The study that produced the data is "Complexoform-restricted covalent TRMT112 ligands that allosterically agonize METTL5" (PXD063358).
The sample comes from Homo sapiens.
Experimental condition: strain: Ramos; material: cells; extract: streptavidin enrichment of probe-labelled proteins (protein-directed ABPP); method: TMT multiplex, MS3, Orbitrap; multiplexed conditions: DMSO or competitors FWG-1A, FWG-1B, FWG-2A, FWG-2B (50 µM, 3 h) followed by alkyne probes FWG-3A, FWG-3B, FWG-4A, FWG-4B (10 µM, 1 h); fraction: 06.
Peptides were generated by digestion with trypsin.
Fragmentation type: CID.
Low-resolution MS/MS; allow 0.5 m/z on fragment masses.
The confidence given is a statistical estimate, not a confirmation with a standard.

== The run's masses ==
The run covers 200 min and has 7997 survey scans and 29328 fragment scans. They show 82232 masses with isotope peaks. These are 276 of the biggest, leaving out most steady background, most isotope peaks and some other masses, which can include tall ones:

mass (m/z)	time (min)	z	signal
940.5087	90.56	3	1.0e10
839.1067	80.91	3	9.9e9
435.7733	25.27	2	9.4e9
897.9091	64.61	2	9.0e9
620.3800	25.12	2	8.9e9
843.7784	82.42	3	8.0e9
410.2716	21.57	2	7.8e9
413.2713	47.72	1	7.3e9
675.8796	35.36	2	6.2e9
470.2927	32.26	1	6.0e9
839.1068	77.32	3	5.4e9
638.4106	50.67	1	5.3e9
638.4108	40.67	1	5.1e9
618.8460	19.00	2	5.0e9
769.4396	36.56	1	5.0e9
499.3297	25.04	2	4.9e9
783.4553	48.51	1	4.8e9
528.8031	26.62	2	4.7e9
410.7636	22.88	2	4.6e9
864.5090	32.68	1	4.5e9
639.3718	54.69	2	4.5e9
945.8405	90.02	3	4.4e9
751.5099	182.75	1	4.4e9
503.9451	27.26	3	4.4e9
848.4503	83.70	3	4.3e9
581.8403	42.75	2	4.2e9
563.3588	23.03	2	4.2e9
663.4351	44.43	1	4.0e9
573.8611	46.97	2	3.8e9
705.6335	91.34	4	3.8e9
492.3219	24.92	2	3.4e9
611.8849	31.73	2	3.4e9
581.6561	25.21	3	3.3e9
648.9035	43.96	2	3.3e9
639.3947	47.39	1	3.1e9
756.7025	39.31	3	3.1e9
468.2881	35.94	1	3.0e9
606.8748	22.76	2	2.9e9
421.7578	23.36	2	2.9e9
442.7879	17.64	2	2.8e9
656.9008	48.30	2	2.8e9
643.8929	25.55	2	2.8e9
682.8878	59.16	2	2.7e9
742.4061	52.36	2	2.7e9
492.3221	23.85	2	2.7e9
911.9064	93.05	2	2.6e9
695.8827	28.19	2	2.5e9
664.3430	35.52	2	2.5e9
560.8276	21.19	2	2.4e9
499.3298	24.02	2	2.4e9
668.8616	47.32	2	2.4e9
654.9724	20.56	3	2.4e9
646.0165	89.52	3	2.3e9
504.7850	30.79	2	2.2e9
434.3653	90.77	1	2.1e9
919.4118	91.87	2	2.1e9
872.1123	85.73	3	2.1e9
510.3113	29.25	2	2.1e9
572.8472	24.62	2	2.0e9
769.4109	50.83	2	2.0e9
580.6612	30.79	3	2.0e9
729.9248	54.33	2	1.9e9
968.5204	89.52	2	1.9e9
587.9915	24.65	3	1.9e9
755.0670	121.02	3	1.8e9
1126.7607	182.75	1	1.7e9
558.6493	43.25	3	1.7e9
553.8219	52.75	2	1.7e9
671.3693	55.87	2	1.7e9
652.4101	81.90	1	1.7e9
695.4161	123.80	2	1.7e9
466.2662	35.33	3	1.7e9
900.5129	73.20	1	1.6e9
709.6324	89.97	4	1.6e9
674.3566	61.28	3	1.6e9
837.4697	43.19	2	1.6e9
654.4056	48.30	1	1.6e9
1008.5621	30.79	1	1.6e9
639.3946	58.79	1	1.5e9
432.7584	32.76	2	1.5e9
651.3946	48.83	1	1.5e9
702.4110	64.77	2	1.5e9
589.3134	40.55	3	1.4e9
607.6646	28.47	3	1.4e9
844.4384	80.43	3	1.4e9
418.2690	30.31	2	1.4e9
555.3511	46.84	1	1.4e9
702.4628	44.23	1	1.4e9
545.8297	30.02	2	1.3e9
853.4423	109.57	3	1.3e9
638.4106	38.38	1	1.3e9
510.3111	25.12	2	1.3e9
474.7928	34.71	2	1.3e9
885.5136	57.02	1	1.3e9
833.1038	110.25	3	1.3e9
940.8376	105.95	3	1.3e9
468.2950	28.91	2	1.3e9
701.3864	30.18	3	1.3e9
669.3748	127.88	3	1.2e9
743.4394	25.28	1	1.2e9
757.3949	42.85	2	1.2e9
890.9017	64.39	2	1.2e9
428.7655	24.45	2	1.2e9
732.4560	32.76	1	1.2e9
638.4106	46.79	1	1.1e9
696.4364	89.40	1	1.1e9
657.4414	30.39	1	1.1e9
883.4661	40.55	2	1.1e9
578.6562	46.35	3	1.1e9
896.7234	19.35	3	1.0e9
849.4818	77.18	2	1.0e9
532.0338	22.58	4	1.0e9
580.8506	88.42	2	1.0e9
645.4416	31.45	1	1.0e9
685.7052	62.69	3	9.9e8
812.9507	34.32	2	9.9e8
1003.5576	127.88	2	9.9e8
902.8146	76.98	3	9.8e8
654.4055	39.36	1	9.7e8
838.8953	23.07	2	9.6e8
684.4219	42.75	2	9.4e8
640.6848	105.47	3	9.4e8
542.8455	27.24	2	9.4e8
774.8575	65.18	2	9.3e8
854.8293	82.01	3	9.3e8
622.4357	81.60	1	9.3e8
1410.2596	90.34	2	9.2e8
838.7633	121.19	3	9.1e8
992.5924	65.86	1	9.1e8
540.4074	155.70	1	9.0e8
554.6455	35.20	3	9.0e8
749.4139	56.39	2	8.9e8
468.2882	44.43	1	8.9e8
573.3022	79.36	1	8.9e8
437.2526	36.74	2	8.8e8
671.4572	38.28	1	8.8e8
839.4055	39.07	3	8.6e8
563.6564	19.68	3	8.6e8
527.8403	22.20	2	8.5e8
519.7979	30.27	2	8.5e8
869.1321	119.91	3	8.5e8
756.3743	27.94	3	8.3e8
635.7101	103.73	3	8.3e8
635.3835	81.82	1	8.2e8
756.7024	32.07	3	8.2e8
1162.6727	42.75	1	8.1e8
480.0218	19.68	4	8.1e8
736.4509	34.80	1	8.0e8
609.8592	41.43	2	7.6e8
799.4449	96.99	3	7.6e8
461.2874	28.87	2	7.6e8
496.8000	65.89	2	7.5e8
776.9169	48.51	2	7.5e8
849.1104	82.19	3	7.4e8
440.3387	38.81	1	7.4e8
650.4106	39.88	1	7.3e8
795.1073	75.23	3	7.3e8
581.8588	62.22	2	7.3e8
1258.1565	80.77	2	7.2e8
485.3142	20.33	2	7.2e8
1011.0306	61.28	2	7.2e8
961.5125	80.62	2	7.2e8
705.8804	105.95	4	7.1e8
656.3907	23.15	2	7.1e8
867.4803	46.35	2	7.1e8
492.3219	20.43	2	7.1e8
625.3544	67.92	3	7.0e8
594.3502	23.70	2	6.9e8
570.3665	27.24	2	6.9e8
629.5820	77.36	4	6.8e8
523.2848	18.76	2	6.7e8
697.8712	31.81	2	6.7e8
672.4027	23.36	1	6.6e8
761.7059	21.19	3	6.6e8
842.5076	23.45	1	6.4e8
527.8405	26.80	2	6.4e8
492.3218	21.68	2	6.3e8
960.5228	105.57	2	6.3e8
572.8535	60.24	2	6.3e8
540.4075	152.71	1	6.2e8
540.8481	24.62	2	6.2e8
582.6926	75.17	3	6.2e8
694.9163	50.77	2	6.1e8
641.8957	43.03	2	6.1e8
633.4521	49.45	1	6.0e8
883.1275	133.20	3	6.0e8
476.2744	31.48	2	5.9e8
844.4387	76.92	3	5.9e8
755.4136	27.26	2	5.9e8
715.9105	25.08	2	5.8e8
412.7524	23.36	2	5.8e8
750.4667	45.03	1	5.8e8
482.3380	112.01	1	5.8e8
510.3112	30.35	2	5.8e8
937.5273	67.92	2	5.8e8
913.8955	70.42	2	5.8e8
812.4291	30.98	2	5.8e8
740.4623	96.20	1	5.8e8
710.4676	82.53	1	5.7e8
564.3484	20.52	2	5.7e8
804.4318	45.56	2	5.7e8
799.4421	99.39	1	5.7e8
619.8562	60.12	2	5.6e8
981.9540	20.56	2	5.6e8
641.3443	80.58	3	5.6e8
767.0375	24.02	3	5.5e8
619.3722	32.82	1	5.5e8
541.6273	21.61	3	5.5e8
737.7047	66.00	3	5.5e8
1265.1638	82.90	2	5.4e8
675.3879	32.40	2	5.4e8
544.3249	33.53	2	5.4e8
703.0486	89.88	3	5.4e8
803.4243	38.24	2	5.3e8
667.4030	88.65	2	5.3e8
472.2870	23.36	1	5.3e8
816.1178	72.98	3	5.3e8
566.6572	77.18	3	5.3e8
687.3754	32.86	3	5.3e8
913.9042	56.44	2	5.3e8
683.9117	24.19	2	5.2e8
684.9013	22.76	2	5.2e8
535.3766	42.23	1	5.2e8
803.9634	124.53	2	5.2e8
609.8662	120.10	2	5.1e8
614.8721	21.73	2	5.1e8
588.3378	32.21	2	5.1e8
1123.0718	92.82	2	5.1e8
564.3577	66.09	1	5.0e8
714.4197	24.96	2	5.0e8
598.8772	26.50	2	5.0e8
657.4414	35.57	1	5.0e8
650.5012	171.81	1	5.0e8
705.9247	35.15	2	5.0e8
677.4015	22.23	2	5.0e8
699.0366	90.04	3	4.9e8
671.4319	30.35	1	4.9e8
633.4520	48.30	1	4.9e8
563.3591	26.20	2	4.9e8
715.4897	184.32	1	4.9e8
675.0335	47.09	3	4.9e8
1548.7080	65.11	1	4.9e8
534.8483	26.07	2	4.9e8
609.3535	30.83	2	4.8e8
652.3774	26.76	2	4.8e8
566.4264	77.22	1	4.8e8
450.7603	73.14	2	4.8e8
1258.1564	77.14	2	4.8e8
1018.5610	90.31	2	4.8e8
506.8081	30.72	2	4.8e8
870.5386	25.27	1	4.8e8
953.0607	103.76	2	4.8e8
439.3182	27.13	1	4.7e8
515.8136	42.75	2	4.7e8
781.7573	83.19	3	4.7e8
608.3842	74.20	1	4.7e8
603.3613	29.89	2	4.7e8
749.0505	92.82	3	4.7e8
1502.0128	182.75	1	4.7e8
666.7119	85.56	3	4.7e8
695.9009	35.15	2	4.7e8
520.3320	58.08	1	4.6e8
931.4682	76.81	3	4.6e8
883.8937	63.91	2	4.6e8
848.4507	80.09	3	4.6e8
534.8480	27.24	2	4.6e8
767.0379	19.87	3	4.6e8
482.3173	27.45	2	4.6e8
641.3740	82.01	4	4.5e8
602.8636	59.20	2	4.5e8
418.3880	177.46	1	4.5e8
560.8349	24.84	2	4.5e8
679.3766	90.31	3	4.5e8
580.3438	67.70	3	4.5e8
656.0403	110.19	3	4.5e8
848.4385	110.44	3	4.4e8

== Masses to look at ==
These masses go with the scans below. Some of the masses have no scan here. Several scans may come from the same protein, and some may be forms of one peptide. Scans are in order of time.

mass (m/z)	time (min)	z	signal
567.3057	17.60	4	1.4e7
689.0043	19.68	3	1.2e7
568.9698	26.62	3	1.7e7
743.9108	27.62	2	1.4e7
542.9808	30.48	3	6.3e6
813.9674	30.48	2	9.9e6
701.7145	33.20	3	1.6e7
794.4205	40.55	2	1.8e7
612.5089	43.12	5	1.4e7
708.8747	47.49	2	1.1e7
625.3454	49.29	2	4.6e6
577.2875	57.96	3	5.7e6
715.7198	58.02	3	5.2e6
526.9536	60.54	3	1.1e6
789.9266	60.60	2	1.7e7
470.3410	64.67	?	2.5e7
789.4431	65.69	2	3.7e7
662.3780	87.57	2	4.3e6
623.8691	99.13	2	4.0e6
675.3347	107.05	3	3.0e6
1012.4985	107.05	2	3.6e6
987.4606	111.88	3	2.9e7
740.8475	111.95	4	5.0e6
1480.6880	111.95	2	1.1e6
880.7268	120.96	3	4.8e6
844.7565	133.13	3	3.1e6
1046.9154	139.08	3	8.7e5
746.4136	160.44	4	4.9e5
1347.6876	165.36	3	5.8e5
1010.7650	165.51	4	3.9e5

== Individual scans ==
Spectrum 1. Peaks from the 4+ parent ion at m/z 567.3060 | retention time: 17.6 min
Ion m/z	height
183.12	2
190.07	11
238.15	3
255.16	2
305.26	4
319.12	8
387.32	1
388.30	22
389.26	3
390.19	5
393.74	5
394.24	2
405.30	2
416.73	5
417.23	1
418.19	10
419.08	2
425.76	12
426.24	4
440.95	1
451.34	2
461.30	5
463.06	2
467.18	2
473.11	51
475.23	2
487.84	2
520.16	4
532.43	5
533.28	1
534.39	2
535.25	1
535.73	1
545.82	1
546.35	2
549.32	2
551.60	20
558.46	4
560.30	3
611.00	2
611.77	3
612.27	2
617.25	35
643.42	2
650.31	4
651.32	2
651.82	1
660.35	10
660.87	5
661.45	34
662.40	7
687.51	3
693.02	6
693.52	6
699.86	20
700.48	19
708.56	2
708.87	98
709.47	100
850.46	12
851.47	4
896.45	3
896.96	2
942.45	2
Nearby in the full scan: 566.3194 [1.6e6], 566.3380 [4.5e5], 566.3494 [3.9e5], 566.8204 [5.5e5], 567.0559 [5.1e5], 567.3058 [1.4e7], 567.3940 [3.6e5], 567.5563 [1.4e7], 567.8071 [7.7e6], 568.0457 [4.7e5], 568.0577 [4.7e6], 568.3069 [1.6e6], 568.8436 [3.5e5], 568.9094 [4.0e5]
Peak identities: y3 388.30, y4^2+ 238.15, y11^2+ 611.77, y12^2+ 660.35, y13^2+ 708.87, y13^3+ 473.11, y14^3+ 617.25, b1 190.07, b2 319.12, b3 418.19, b4 850.46, b4^2+ 425.76, b13^2+ 896.45, y13-18^2+ 699.86, a3 390.19, y3 13C 389.26, b3 13C 419.08, b4 13C 851.47
Candidate: [Acetyl]-M[Oxidation]EVK[TMTpro]PPPGRPQPDSGRR (confidence 95%)

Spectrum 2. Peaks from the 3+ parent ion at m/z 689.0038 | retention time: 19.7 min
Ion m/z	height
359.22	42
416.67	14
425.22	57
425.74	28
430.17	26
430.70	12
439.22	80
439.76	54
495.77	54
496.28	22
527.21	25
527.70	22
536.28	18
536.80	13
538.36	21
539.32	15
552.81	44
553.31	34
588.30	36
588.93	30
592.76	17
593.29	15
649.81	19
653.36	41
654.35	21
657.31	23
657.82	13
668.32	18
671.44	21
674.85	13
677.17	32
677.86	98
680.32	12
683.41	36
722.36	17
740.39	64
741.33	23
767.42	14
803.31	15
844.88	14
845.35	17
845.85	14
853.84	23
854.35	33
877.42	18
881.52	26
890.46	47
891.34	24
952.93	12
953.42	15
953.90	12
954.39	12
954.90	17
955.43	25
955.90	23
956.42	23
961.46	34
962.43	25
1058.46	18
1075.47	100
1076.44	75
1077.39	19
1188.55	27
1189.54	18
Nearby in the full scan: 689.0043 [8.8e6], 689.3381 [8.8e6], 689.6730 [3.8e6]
Peak identities: y3 359.22, y7 803.31, y8 890.46, y9 961.46, y10 1075.47, y10^2+ 538.36, y11 1188.55, b3 653.36, b4 740.39, b5 877.42, b5^2+ 439.22, b6^2+ 495.77, b7^2+ 552.81, b8^2+ 588.30, b13^2+ 854.35, y10-17 1058.46, b4-18 722.36, b13-18^2+ 844.88, b3 13C 654.35, b4 13C 741.33, y8 13C 891.34, y9 13C 962.43, y10 13C 1076.44, y11 13C 1189.54
Candidate: [TMTpro]-SFNSHINASNNSEPSR (confidence 99%)

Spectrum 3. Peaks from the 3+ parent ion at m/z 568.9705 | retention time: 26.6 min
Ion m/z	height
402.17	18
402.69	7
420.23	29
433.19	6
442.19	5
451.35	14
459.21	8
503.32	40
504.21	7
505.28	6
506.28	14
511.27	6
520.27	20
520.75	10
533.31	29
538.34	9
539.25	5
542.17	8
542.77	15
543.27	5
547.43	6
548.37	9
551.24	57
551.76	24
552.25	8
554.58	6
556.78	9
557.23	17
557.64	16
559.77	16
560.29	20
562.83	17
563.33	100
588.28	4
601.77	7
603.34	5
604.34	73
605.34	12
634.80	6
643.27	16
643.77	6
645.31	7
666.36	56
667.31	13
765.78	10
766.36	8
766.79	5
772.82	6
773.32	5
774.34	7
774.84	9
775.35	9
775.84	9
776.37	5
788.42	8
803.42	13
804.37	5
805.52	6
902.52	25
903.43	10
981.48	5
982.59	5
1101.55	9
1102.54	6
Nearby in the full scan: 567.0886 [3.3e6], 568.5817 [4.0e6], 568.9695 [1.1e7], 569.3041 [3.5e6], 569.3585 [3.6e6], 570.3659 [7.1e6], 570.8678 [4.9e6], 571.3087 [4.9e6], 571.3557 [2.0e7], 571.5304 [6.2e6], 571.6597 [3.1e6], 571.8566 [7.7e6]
Peak identities: y4 503.32, y5 666.36, y6 803.42, y6^2+ 402.17, y7^2+ 459.21, y9 1101.55, y9^2+ 551.24, y11^2+ 643.27, b1 420.23, b2 533.31, b3 604.34, b5 788.42, b6 902.52, b7^2+ 520.27, b8^2+ 601.77, b9^2+ 645.31, b11^2+ 765.78, prec-18^3+ 563.33, y4 13C 504.21, b3 13C 605.34, y5 13C 667.31, y6 13C 804.37, b6 13C 903.43, y9 13C 1102.54
Candidate: [TMTpro]-DIAPSNHYSLQR (confidence 99%)

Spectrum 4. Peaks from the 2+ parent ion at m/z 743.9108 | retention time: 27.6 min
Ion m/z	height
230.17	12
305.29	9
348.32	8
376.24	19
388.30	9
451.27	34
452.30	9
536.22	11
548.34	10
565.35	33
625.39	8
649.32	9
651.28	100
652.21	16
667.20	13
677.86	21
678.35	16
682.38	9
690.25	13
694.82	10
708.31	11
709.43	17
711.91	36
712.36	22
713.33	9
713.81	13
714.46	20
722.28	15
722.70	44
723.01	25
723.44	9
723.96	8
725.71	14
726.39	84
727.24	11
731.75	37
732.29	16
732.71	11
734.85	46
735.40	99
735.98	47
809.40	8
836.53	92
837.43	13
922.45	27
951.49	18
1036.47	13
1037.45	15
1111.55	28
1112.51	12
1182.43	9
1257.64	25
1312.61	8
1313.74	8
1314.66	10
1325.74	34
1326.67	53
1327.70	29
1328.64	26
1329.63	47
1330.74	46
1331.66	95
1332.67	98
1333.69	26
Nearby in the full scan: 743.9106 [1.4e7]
Peak identities: y1 451.27, y2 565.35, y3 678.35, y4 735.40, y5 836.53, y6 951.49, y7 1111.55, b1 376.24, b2 536.22, b3 651.28, b5 809.40, b6 922.45, b7 1036.47, y2-17 548.34, a1 348.32, prec-18^2+ 734.85, y1 13C 452.30, b3 13C 652.21, y5 13C 837.43, y7 13C 1112.51
Candidate: [TMTpro]-AC[Carbamidomethyl]DTGLNK[TMTpro] (confidence 99%)

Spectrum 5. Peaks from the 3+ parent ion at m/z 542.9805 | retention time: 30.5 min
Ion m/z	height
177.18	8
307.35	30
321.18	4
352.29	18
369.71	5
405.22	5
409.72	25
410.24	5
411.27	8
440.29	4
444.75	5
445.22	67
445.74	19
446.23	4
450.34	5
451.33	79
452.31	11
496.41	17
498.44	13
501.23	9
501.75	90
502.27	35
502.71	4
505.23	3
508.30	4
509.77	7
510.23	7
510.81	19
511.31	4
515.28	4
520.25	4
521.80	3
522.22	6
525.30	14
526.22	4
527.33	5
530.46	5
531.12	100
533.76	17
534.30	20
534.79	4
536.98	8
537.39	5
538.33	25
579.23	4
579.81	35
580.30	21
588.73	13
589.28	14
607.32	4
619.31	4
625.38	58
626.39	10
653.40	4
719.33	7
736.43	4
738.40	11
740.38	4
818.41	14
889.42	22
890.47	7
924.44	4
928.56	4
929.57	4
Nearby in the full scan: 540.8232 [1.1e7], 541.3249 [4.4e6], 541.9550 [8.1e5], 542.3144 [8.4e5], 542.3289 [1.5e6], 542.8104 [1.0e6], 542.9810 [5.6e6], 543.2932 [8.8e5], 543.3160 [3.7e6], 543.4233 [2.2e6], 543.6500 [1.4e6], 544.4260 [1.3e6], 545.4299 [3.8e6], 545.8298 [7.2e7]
Peak identities: y1 451.33, y2 538.33, y3 625.38, y4 738.40, y4^2+ 369.71, y5^2+ 405.22, b4 719.33, b5 818.41, b5^2+ 409.72, b6 889.42, b6^2+ 445.22, b7^2+ 501.75, b9^2+ 589.28, y3-18 607.32, b9-18^2+ 579.81, y1 13C 452.31, y3 13C 626.39, b6 13C 890.47
Candidate: [TMTpro]-GNDQVAISSK[TMTpro] (confidence 99%)

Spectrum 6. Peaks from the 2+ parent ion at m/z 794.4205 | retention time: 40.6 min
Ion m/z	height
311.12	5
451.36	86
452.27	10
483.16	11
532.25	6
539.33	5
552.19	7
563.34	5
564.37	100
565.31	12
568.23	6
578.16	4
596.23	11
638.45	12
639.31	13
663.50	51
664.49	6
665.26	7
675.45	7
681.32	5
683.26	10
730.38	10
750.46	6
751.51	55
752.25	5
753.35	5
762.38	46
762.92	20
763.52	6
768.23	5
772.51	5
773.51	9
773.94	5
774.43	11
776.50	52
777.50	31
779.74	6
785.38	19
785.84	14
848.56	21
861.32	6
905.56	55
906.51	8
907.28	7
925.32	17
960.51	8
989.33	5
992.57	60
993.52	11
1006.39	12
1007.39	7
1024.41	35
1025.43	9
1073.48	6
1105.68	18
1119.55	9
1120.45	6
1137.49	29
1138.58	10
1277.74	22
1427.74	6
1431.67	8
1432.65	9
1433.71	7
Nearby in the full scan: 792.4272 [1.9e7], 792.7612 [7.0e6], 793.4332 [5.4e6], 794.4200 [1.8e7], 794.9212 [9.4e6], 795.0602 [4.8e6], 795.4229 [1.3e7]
Peak identities: y1 451.36, y2 564.37, y3 663.50, y5 848.56, y6 905.56, y7 992.57, y8 1105.68, y10 1277.74, y10^2+ 639.31, b2 311.12, b4 483.16, b5 596.23, b6 683.26, b9 925.32, b10 1024.41, b11 1137.49, y4-18 773.51, y4-17 774.43, b5-18 578.16, b6-18 665.26, b10-18 1006.39, b11-18 1119.55, a5 568.23, prec-18^2+ 785.38, y1 13C 452.27, y2 13C 565.31, y3 13C 664.49, y6 13C 906.51, y7 13C 993.52, b10 13C 1025.43, b11 13C 1138.58
Candidate: YM[Oxidation]GDLSGGQVLK[TMTpro] (confidence 99%)

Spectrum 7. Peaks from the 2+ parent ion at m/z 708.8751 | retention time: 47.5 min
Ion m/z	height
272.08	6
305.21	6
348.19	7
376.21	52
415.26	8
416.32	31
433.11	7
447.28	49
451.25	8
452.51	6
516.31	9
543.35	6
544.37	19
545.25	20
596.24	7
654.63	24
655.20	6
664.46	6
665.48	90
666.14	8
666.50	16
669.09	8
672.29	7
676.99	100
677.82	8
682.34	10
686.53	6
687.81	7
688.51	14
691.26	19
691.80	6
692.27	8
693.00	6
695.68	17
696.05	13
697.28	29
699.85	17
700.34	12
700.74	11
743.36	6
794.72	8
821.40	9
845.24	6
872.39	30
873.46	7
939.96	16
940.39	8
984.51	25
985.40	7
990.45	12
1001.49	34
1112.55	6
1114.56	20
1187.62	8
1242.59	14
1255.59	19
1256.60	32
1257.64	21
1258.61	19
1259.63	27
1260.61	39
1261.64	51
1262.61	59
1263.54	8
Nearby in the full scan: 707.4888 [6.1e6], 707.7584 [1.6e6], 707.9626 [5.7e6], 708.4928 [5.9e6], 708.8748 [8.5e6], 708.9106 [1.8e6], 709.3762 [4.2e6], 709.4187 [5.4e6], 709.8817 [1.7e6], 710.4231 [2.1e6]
Peak identities: y3 416.32, y4 545.25, y6 821.40, y7 984.51, b2 596.24, b3 743.36, b4 872.39, b5 1001.49, b6 1114.56, b7 1242.59, prec-18^2+ 699.85, b4 13C 873.46, y7 13C 985.40
Candidate: [TMTpro]-QYFEEIQR (confidence 90%)

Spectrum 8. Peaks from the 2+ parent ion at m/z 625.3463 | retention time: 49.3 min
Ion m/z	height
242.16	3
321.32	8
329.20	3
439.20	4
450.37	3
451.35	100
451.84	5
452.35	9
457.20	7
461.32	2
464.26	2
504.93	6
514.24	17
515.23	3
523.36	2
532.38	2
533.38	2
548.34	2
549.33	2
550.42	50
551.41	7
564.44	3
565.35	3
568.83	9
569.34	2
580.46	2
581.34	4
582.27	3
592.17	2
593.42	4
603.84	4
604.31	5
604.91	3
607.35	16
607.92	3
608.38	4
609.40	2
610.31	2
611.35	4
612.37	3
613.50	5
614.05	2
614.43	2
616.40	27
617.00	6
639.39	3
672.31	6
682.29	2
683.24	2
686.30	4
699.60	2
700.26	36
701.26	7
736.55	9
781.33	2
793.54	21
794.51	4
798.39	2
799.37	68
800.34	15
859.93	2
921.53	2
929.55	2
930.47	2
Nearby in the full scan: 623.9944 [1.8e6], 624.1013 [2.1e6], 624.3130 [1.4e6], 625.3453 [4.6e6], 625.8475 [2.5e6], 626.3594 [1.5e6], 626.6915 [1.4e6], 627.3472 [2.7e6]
Peak identities: y1 451.35, y2 550.42, y3 736.55, y4 793.54, y5 921.53, y7^2+ 568.83, b2 242.16, b3 329.20, b4 457.20, b5 514.24, b6 700.26, b7 799.37, y2-18 532.38, y2-17 533.38, b4-18 439.20, b6-18 682.29, b7-18 781.33, a6 672.31, prec-18^2+ 616.40, b5 13C 515.23, y2 13C 551.41, b6 13C 701.26, y4 13C 794.51, b7 13C 800.34
Candidate: [Acetyl]-AQSQGWVK[TMTpro] (confidence 99%)

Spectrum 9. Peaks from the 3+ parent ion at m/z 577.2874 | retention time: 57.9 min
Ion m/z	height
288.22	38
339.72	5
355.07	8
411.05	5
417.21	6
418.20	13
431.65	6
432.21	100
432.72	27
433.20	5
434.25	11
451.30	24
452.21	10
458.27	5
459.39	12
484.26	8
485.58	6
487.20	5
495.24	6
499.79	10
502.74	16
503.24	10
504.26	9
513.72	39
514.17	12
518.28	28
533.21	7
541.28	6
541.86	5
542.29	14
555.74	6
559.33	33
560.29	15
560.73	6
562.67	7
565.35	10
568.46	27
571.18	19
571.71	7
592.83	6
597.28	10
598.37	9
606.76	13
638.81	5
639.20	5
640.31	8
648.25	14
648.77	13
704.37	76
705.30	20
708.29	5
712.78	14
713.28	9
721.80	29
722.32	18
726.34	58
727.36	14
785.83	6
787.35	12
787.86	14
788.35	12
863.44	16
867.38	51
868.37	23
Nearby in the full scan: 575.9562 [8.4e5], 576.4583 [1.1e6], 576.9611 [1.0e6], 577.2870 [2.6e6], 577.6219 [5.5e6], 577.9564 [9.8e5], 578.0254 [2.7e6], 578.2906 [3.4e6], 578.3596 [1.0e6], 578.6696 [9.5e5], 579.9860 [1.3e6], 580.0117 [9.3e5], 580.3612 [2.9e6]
Peak identities: y2 288.22, y3 417.21, y4 518.28, y5 704.37, y6 867.38, y7^2+ 502.74, b2 597.28, b3 726.34, b4 863.44, b4^2+ 432.21, b5^2+ 513.72, b6^2+ 606.76, b8^2+ 721.80, b3-18 708.29, b8-18^2+ 712.78, b1 or y6^2+ 434.25, y5 13C 705.30, b3 13C 727.36, y6 13C 868.37
Candidate: [TMTpro]-EYEHYWTELR (confidence 99%)

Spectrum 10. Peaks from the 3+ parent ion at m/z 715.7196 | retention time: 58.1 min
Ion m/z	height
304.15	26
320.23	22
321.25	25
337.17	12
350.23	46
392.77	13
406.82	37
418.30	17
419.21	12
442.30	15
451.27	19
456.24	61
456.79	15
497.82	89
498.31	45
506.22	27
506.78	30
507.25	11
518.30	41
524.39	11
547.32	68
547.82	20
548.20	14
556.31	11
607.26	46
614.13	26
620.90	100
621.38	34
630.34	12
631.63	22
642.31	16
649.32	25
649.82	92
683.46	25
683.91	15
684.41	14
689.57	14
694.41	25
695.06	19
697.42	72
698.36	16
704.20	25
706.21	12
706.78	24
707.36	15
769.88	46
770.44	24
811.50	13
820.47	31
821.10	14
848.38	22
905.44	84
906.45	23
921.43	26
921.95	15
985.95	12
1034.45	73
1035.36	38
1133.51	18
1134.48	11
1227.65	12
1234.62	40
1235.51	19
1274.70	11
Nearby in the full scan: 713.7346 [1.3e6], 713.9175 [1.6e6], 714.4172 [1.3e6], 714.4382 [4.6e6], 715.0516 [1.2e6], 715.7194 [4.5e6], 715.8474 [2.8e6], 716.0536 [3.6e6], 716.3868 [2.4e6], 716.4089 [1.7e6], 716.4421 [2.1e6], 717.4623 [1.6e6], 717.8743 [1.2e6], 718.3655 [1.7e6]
Peak identities: y2 304.15, y3 419.21, y4 506.22, y5 607.26, y7 848.38, y8 905.44, y9 1034.45, y10 1133.51, y11 1234.62, y15^2+ 821.10, b3 642.31, b4^2+ 350.23, b5^2+ 406.82, b6^2+ 456.24, b7^2+ 506.78, b8^2+ 556.31, b9^2+ 620.90, b10^2+ 649.82, b12^2+ 769.88, b13^2+ 820.47, b15^2+ 921.43, b16^2+ 985.95, b13-18^2+ 811.50, y8 13C 906.45, y9 13C 1035.36, y10 13C 1134.48, y11 13C 1235.51
Candidate: [TMTpro]-VTHGLVTVEGQLTSDER (confidence 99%)

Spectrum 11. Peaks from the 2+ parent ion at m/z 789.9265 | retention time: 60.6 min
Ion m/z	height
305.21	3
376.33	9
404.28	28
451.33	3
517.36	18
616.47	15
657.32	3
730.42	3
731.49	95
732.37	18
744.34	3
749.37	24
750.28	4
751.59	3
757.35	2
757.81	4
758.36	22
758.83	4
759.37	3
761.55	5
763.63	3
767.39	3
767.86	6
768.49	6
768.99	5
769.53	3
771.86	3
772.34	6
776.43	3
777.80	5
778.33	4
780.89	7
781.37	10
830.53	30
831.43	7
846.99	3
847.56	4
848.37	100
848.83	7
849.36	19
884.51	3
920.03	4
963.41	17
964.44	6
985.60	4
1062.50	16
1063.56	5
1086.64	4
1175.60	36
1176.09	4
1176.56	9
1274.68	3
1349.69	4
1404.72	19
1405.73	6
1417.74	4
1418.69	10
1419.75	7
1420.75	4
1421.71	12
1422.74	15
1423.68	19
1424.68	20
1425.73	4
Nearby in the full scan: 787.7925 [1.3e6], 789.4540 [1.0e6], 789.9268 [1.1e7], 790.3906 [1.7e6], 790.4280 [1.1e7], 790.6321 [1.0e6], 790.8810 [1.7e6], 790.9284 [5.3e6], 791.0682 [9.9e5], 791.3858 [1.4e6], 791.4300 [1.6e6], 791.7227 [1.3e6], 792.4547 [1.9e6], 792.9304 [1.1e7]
Peak identities: y6 749.37, y7 848.37, y8 963.41, y9 1062.50, y10 1175.60, b1 404.28, b2 517.36, b3 616.47, b4 731.49, b5 830.53, b10 1404.72, a1 376.33, prec-18^2+ 780.89, b4 13C 732.37, y6 13C 750.28, y8 13C 964.44, y9 13C 1063.56, b10 13C 1405.73
Candidate: [TMTpro]-VLVDVPC[Carbamidomethyl]TTDR (confidence 99%)

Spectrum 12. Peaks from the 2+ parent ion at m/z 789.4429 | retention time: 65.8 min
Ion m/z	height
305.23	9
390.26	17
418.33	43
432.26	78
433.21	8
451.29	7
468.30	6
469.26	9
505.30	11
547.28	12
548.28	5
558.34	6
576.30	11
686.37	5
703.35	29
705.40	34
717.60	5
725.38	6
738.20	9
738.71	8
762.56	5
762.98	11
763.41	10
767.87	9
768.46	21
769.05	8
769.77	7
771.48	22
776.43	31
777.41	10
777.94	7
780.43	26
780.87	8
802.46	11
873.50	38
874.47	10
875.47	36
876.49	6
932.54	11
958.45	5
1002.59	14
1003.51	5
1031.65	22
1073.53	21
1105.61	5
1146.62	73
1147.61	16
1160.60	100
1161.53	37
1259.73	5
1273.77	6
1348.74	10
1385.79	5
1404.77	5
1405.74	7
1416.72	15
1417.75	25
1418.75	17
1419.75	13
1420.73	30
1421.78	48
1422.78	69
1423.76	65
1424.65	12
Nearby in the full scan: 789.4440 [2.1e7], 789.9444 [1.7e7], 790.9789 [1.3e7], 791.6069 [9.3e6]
Peak identities: y4 432.26, y5 547.28, y7 703.35, y8 802.46, y9 873.50, y10 1002.59, y11 1073.53, y12 1160.60, b1 418.33, b2 505.30, b3 576.30, b4 705.40, b5 776.43, b6 875.47, b7 932.54, b8 1031.65, b9 1146.62, b10 1259.73, y7-17 686.37, b3-18 558.34, b12-18 1385.79, a1 390.26, prec-18^2+ 780.43, y4 13C 433.21, b5 13C 777.41, y9 13C 874.47, b6 13C 876.49, y10 13C 1003.51, b9 13C 1147.61, y12 13C 1161.53
Candidate: [TMTpro]-ISAEAVGVDISGR (confidence 99%)

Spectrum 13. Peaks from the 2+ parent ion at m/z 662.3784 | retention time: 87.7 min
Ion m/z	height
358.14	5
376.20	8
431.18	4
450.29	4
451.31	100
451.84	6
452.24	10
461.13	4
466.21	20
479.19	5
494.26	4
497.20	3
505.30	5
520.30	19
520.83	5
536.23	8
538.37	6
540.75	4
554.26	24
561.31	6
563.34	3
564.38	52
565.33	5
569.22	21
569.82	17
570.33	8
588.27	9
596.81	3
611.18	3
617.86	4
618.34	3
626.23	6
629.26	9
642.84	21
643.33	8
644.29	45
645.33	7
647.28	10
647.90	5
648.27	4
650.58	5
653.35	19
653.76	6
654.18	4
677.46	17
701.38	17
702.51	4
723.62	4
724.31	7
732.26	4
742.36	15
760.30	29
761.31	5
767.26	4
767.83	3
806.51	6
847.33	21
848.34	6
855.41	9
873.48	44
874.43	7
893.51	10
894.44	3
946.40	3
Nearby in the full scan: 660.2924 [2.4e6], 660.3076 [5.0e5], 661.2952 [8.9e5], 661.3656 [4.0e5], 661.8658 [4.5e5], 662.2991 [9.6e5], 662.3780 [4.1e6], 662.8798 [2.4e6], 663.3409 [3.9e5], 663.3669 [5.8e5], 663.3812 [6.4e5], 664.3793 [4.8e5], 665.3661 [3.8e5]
Peak identities: y1 451.31, y2 564.38, y3 677.46, y4 806.51, y5 893.51, b4 431.18, b6 647.28, b7 760.30, b8 873.48, b6-18 629.26, b7-18 742.36, b8-18 855.41, prec-18^2+ 653.35, y2 13C 565.33, b7 13C 761.31, b8 13C 874.43, y5 13C 894.44
Candidate: MADLSELLK[TMTpro] (confidence 99%)

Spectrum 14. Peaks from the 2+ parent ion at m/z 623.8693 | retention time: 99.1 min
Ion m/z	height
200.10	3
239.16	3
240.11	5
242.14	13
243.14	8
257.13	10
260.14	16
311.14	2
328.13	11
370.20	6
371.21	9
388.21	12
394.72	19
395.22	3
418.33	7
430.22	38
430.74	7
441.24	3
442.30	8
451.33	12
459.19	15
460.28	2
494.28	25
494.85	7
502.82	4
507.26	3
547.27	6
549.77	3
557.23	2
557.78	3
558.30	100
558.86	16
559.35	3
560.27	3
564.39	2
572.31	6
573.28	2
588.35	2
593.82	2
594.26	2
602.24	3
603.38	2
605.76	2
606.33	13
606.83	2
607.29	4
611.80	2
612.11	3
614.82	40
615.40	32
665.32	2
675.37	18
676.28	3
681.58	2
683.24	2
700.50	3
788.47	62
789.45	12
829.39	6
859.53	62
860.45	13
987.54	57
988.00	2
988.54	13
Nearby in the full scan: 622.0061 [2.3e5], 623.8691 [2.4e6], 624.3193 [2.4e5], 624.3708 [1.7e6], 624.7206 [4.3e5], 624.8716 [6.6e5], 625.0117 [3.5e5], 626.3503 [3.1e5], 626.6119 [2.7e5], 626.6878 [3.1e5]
Peak identities: y2 260.14, y3 388.21, y4 459.19, y5 572.31, y6 700.50, y7 829.39, b1 418.33, b2 547.27, b3 675.37, b4 788.47, b5 859.53, b6 987.54, y2-18 242.14, y3-18 370.20, y3-17 371.21, y4-18 441.24, y4-17 442.30, prec-18^2+ 614.82, y4 13C 460.28, y5 13C 573.28, b3 13C 676.28, b4 13C 789.45, b5 13C 860.45
Candidate: [TMTpro]-IEQIAQQL (confidence 99%)

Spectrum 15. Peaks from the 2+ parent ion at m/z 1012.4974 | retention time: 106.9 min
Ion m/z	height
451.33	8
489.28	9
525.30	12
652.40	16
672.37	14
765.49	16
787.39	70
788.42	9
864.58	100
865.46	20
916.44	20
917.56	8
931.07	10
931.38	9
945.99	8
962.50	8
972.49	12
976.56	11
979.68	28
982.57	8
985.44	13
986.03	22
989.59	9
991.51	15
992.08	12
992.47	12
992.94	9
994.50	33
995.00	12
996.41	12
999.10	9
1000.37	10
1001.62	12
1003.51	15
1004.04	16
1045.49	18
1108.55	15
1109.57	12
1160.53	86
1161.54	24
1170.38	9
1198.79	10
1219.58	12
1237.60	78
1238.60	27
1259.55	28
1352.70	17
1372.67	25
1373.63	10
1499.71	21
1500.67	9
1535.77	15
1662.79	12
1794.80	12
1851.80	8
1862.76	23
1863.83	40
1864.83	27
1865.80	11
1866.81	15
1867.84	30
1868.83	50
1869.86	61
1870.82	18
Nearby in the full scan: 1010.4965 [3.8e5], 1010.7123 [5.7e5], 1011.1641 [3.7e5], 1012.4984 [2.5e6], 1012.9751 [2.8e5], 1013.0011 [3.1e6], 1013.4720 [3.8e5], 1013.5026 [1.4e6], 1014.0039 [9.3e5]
Peak identities: y4 489.28, y5 652.40, y6 765.49, y7 864.58, y8 979.68, y9 1108.55, y10 1237.60, y11 1352.70, y12 1499.71, y13 1662.79, b2 525.30, b3 672.37, b4 787.39, b5 916.44, b6 1045.49, b7 1160.53, b8 1259.55, b9 1372.67, b10 1535.77, y8-17 962.50, y10-18 1219.58, prec-18^2+ 1003.51, b4 13C 788.42, y7 13C 865.46, b5 13C 917.56, y9 13C 1109.57, b7 13C 1161.54, y10 13C 1238.60, b9 13C 1373.63, y12 13C 1500.67
Candidate: [TMTpro]-GYFDEEDVLYNISR (confidence 99%)

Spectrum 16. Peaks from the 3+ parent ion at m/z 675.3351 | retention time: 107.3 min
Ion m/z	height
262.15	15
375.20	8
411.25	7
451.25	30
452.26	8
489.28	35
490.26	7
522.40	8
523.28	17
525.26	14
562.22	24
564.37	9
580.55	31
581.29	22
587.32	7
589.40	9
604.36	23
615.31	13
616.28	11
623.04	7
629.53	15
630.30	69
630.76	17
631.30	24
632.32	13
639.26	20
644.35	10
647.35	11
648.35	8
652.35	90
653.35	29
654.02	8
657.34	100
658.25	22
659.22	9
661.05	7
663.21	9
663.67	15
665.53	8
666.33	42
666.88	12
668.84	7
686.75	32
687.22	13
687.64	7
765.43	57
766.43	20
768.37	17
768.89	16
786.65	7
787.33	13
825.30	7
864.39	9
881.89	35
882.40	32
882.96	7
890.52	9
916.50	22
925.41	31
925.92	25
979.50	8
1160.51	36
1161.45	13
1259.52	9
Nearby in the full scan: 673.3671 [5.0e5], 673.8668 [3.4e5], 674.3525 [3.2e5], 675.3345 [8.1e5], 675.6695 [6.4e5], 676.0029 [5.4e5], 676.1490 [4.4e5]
The same neutral mass as scan 15, in a different charge state and at about the same time. Shared peaks include scan 15's b4, b7, b8, y4, y5, y6, y7 and y8.
Peak identities: y2 262.15, y3 375.20, y4 489.28, y5 652.35, y6 765.43, y7 864.39, y8 979.50, b2 525.26, b4 787.33, b6^2+ 523.28, b7 1160.51, b7^2+ 580.55, b8 1259.52, b8^2+ 630.30, b9^2+ 686.75, b10^2+ 768.37, b11^2+ 825.30, b12^2+ 881.89, b13^2+ 925.41, a3 644.35, b5 or b13-18^2+ 916.50, y5 13C 653.35, y6 13C 766.43, b7 13C 1161.45
Candidate: [TMTpro]-GYFDEEDVLYNISR (confidence 99%)

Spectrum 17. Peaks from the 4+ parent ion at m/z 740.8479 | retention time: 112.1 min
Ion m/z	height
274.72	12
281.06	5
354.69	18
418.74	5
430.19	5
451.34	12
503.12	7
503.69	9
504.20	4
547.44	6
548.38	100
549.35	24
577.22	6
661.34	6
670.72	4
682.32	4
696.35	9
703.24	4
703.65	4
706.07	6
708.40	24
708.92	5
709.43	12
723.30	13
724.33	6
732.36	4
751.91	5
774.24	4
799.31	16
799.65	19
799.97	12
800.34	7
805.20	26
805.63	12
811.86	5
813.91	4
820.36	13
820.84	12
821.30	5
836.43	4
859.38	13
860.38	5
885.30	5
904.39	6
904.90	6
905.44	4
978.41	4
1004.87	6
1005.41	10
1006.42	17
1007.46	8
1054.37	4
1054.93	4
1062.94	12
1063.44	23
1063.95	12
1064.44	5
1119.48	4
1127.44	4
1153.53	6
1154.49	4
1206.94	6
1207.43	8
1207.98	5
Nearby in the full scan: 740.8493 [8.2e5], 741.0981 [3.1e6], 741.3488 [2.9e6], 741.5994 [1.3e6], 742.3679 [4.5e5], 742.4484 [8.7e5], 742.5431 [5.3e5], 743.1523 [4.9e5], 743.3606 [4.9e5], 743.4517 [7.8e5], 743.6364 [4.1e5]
Peak identities: y1 451.34, y2 548.38, y2^2+ 274.72, y3 708.40, y3^2+ 354.69, y4 836.43, y4^2+ 418.74, y12^2+ 904.39, b3 696.35, b4 859.38, b5 1006.42, b5^2+ 503.69, b6 1153.53, b10^2+ 820.36, b14^2+ 1062.94, b16^2+ 1207.43, y2 13C 549.35, b4 13C 860.38, b5 13C 1007.46, b6 13C 1154.49
Candidate: [TMTpro]-DM[Oxidation]EYFFGENWEEQVQC[Carbamidomethyl]PK[TMTpro] (confidence 99%)

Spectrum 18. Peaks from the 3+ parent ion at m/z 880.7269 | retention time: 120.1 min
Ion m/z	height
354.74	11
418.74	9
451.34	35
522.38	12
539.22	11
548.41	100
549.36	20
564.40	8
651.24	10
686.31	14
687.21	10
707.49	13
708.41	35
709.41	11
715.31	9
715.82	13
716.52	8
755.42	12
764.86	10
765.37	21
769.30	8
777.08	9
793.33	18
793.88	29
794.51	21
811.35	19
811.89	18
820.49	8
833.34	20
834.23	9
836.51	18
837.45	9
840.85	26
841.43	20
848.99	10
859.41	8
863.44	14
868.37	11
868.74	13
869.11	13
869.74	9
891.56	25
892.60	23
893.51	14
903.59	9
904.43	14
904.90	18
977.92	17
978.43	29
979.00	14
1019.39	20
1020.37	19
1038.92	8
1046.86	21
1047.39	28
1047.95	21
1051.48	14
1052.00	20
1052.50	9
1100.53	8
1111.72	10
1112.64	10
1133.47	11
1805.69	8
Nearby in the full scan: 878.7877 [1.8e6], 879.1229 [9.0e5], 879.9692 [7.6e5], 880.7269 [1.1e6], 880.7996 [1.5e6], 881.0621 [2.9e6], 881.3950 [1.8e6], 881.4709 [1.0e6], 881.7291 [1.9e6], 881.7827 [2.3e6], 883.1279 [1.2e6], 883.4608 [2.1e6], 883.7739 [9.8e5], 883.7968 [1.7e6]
Relative to scan 17, this peptide measures about 320.20 Da lighter. The peaks in common include that scan's y1, y2, y3, y3^2+, y4 and y4^2+. Shifted by that mass, divided by the ion's charge: that scan's b4 to 539.22, b5 to 686.31, b6 to 833.34, b16^2+ to 1047.39.
Peak identities: y1 451.34, y2 548.41, y3 708.41, y3^2+ 354.74, y4 836.51, y4^2+ 418.74, y10^2+ 811.35, y12^2+ 904.90, y13^2+ 978.43, y14^2+ 1052.00, b4 539.22, b5 686.31, b6 833.34, b8 1019.39, b9 1133.47, b16^2+ 1047.39, b10-18^2+ 651.24, b11-18^2+ 715.82, y2 13C 549.36, y3 13C 709.41, b6 13C 834.23, y4 13C 837.45
Candidate: DMEYFFGENWEEQVQC[Carbamidomethyl]PK[TMTpro] (confidence 99%)

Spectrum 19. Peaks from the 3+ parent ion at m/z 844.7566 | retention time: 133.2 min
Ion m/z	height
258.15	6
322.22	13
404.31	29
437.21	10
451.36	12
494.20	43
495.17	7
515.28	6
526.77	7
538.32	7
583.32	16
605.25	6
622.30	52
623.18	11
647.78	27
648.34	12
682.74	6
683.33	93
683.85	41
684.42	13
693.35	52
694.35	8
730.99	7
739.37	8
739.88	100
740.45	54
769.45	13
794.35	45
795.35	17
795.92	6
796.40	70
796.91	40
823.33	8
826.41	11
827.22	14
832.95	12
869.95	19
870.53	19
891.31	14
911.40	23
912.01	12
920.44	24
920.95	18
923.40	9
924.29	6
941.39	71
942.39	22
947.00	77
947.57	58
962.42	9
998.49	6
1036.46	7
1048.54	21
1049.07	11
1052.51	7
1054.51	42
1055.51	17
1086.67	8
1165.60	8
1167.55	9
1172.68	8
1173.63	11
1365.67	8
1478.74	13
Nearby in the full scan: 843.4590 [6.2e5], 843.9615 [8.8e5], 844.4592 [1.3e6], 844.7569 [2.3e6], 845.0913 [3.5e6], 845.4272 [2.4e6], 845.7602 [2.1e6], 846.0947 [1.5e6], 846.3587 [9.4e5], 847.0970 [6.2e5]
Peak identities: y2 322.22, y3 437.21, y4 494.20, y5 622.30, y6 693.35, y7 794.35, y8 941.39, y9 1054.51, y10 1167.55, y14^2+ 769.45, y15^2+ 827.22, b1 404.31, b7 1052.51, b7^2+ 526.77, b8 1165.60, b8^2+ 583.32, b10 1365.67, b10^2+ 683.33, b11 1478.74, b11^2+ 739.88, b12^2+ 796.40, b13^2+ 869.95, b14^2+ 920.44, b17^2+ 1048.54, y5-17 605.25, y8-18 923.40, y9-18 1036.46, b11-18^2+ 730.99, b14-18^2+ 911.40, b15-18^2+ 947.00, y4 13C 495.17, y5 13C 623.18, y6 13C 694.35, y7 13C 795.35, y8-18 13C 924.29, y8 13C 942.39, y9 13C 1055.51
Candidate: [TMTpro]-VPYTDDGLEAIIFTAQGDM[Oxidation]R (confidence 99%)

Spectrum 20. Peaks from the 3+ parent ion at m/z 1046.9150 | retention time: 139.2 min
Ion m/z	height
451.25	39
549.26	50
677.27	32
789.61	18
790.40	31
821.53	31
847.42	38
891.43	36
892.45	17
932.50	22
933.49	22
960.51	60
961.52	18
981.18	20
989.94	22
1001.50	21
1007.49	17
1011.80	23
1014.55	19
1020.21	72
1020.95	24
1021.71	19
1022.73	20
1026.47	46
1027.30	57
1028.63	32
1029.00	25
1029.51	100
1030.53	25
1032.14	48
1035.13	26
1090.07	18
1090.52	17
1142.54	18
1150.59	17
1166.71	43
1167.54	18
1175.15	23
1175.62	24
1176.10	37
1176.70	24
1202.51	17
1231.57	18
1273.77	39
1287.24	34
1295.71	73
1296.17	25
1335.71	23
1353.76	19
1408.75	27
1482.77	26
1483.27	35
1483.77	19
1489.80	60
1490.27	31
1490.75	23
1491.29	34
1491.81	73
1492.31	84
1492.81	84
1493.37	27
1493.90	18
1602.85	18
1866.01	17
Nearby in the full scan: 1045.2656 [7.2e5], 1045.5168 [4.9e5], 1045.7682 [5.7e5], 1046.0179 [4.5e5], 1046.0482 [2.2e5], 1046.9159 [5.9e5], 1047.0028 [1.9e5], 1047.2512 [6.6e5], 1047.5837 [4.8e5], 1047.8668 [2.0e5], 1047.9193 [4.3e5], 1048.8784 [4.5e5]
Peak identities: y4 821.53, y7 1166.71, y8 1295.71, y9 1408.75, y13 1866.01, y14^2+ 989.94, y16^2+ 1090.07, y18^2+ 1175.62, y19^2+ 1231.57, y20^2+ 1296.17, b2 549.26, b3 677.27, b4 790.40, b5 847.42, b6 960.51, b9 1273.77, b12 1602.85, b21^2+ 1483.27, y14-18^2+ 981.18, b7-18 1029.51, b8-18 1142.54, b18-18^2+ 1150.59, a6 or y5-18 932.50, b6 13C 961.52, y7 13C 1167.54
Candidate: [TMTpro]-EDQLGLSLLSLEQLESEETLK[TMTpro]R (confidence 99%)

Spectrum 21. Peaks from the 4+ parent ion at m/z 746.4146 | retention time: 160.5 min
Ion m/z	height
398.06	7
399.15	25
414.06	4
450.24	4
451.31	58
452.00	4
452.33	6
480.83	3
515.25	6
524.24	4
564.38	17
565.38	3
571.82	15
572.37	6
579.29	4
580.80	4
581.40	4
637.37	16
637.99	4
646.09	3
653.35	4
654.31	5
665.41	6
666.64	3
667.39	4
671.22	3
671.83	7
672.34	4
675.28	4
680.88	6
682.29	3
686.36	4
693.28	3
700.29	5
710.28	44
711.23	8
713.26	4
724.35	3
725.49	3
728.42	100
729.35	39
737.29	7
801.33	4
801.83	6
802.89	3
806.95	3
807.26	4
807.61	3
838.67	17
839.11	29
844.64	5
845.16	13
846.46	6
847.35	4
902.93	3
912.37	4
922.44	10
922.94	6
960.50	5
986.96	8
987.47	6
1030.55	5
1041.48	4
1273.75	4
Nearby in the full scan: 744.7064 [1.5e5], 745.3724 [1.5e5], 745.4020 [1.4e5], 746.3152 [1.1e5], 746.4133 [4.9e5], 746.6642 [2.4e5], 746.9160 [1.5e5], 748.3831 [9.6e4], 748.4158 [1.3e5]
Against scan 20, the neutral mass is about 156.09 Da lighter. Recurring here: that scan's b6 and b9. Shifted by that mass: scan 20's y4 to 665.41 (y3 here).
Peak identities: y1 451.31, y2 564.38, y3 665.41, b6 960.50, b9 1273.75, b9^2+ 637.37, b14^2+ 922.44, b15^2+ 986.96, b11-18^2+ 728.42, y2 13C 565.38
Candidate: [TMTpro]-EDQLGLSLLSLEQLESEETLK[TMTpro] (confidence 90%)

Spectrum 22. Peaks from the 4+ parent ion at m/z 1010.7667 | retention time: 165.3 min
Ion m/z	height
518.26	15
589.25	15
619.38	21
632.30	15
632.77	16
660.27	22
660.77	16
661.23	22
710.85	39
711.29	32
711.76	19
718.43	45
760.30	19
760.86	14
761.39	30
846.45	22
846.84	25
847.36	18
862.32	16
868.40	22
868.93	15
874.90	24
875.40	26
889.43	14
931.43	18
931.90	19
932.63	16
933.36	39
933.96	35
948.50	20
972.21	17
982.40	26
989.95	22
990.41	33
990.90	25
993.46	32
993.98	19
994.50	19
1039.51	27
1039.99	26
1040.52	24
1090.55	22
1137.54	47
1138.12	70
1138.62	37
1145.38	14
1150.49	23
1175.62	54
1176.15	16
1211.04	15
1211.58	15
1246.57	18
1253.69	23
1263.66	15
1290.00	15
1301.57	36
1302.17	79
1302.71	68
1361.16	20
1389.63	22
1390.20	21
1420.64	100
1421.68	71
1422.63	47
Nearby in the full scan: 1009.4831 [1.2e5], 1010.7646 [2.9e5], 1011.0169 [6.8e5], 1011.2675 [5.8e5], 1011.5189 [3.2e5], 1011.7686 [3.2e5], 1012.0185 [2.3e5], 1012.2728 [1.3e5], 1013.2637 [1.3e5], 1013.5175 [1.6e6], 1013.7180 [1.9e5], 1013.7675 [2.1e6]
Peak identities: y4 518.26, y5 589.25, y6 660.27, y7 761.39, y8 889.43, y13 1420.64, y13^2+ 710.85, y16^2+ 846.45, y17^2+ 874.90, y18^2+ 931.90, y19^2+ 982.40, y26^2+ 1361.16, b3 619.38, b4 718.43, b6 948.50, b8 1150.49, b9 1263.66, b18^2+ 1090.55, b20^2+ 1175.62, b9-17 1246.57, b10-18 1302.71, b19-18^2+ 1137.54, b11-18 or y27^2+ 1389.63, y13 13C 1421.68
Candidate: [TMTpro]-SVQVTESDLGSESELLVTIGATVPTGFEQTAADEVR (confidence 90%)

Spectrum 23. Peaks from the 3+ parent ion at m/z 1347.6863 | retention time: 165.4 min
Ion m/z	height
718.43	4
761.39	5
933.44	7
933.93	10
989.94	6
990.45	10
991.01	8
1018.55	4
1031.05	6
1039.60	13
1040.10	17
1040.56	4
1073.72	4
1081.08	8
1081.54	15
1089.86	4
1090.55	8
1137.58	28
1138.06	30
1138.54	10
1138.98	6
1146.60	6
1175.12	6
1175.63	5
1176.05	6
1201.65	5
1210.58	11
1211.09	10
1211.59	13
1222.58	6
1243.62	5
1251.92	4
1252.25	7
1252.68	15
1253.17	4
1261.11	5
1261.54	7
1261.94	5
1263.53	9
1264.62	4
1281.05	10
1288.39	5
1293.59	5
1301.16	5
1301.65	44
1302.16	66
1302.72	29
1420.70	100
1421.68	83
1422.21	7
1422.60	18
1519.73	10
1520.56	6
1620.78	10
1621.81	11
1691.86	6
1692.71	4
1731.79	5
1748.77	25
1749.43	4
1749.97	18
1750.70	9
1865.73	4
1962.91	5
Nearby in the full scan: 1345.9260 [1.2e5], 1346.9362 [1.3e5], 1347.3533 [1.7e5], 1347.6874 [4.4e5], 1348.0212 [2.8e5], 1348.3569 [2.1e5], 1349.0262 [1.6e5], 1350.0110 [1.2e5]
Peak identities: y7 761.39, y11 1222.58, y13 1420.70, y14 1519.73, y15 1620.78, y16 1691.86, y17 1748.77, y19 1962.91, y24^2+ 1252.68, b4 718.43, b9 1263.53, b17^2+ 1039.60, b19^2+ 1146.60, b20^2+ 1175.12, b21^2+ 1210.58, b22^2+ 1261.11, y17-17 1731.79, y24-18^2+ 1243.62, b18-18^2+ 1081.08, b19-18^2+ 1138.06, b21-18^2+ 1201.65, b22-18^2+ 1252.25, b23-18^2+ 1302.16, b9 13C 1264.62, y13 13C 1421.68, y14 13C 1520.56, y15 13C 1621.81, y16 13C 1692.71
Candidate: [TMTpro]-SVQVTESDLGSESELLVTIGATVPTGFEQTAADEVR as its M+1 isotope (confidence 90%)

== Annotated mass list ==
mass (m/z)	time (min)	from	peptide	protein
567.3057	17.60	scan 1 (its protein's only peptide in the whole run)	[Acetyl]-M[Oxidation]EVK[TMTpro]PPPGRPQPDSGRR	HNRNPA3 (rests on one peptide)
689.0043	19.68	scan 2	[TMTpro]-SFNSHINASNNSEPSR	MASTL
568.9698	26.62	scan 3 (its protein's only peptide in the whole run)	[TMTpro]-DIAPSNHYSLQR	UGT8 (rests on one peptide)
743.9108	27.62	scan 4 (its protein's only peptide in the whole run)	[TMTpro]-AC[Carbamidomethyl]DTGLNK[TMTpro]	ASB3 (rests on one peptide)
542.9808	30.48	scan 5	[TMTpro]-GNDQVAISSK[TMTpro]	ERCC2
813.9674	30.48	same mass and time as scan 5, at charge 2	[TMTpro]-GNDQVAISSK[TMTpro]	ERCC2
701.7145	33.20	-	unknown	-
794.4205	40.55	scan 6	YM[Oxidation]GDLSGGQVLK[TMTpro]	HMOX2
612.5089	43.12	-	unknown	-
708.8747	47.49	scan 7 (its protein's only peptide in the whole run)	[TMTpro]-QYFEEIQR	NCOA5 (rests on one peptide)
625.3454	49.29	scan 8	[Acetyl]-AQSQGWVK[TMTpro]	IMMP2L
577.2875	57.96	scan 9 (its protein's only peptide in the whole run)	[TMTpro]-EYEHYWTELR	STAP1 (rests on one peptide)
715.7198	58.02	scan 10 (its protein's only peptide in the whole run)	[TMTpro]-VTHGLVTVEGQLTSDER	CCP110 (rests on one peptide)
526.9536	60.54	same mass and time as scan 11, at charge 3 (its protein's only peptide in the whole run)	[TMTpro]-VLVDVPC[Carbamidomethyl]TTDR	NSUN4 (rests on one peptide)
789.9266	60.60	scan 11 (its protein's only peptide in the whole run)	[TMTpro]-VLVDVPC[Carbamidomethyl]TTDR	NSUN4 (rests on one peptide)
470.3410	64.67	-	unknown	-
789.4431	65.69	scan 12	[TMTpro]-ISAEAVGVDISGR	CEP44
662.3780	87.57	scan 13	MADLSELLK[TMTpro]	HMOX2
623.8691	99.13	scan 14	[TMTpro]-IEQIAQQL	ERCC2
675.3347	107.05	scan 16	[TMTpro]-GYFDEEDVLYNISR	TRANK1
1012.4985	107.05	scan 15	[TMTpro]-GYFDEEDVLYNISR	TRANK1
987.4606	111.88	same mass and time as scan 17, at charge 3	[TMTpro]-DM[Oxidation]EYFFGENWEEQVQC[Carbamidomethyl]PK[TMTpro]	HMOX2
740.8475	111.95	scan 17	[TMTpro]-DM[Oxidation]EYFFGENWEEQVQC[Carbamidomethyl]PK[TMTpro]	HMOX2
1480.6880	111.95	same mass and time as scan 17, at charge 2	[TMTpro]-DM[Oxidation]EYFFGENWEEQVQC[Carbamidomethyl]PK[TMTpro]	HMOX2
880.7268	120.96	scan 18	DMEYFFGENWEEQVQC[Carbamidomethyl]PK[TMTpro]	HMOX2
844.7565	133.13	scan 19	[TMTpro]-VPYTDDGLEAIIFTAQGDM[Oxidation]R	RFC2
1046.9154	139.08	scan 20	[TMTpro]-EDQLGLSLLSLEQLESEETLK[TMTpro]R	ERCC2
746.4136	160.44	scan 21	[TMTpro]-EDQLGLSLLSLEQLESEETLK[TMTpro]	ERCC2
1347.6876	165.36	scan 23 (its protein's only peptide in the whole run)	[TMTpro]-SVQVTESDLGSESELLVTIGATVPTGFEQTAADEVR as its M+1 isotope	THUMPD3 (rests on one peptide)
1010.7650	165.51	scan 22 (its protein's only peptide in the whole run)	[TMTpro]-SVQVTESDLGSESELLVTIGATVPTGFEQTAADEVR	THUMPD3 (rests on one peptide)

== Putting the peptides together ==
- Scans 5, 14, 20 and 21: 4 peptides of General transcription and DNA repair factor IIH helicase subunit XPD (ERCC2, P18074). These scans cover residues 498-507 and 731-760 of its 760 residues.
- Scans 6, 13, 17 and 18: 3 peptides of Heme oxygenase 2 (HMOX2, P30519). These scans cover residues 30-38, 112-129 and 157-168 of its 316 residues.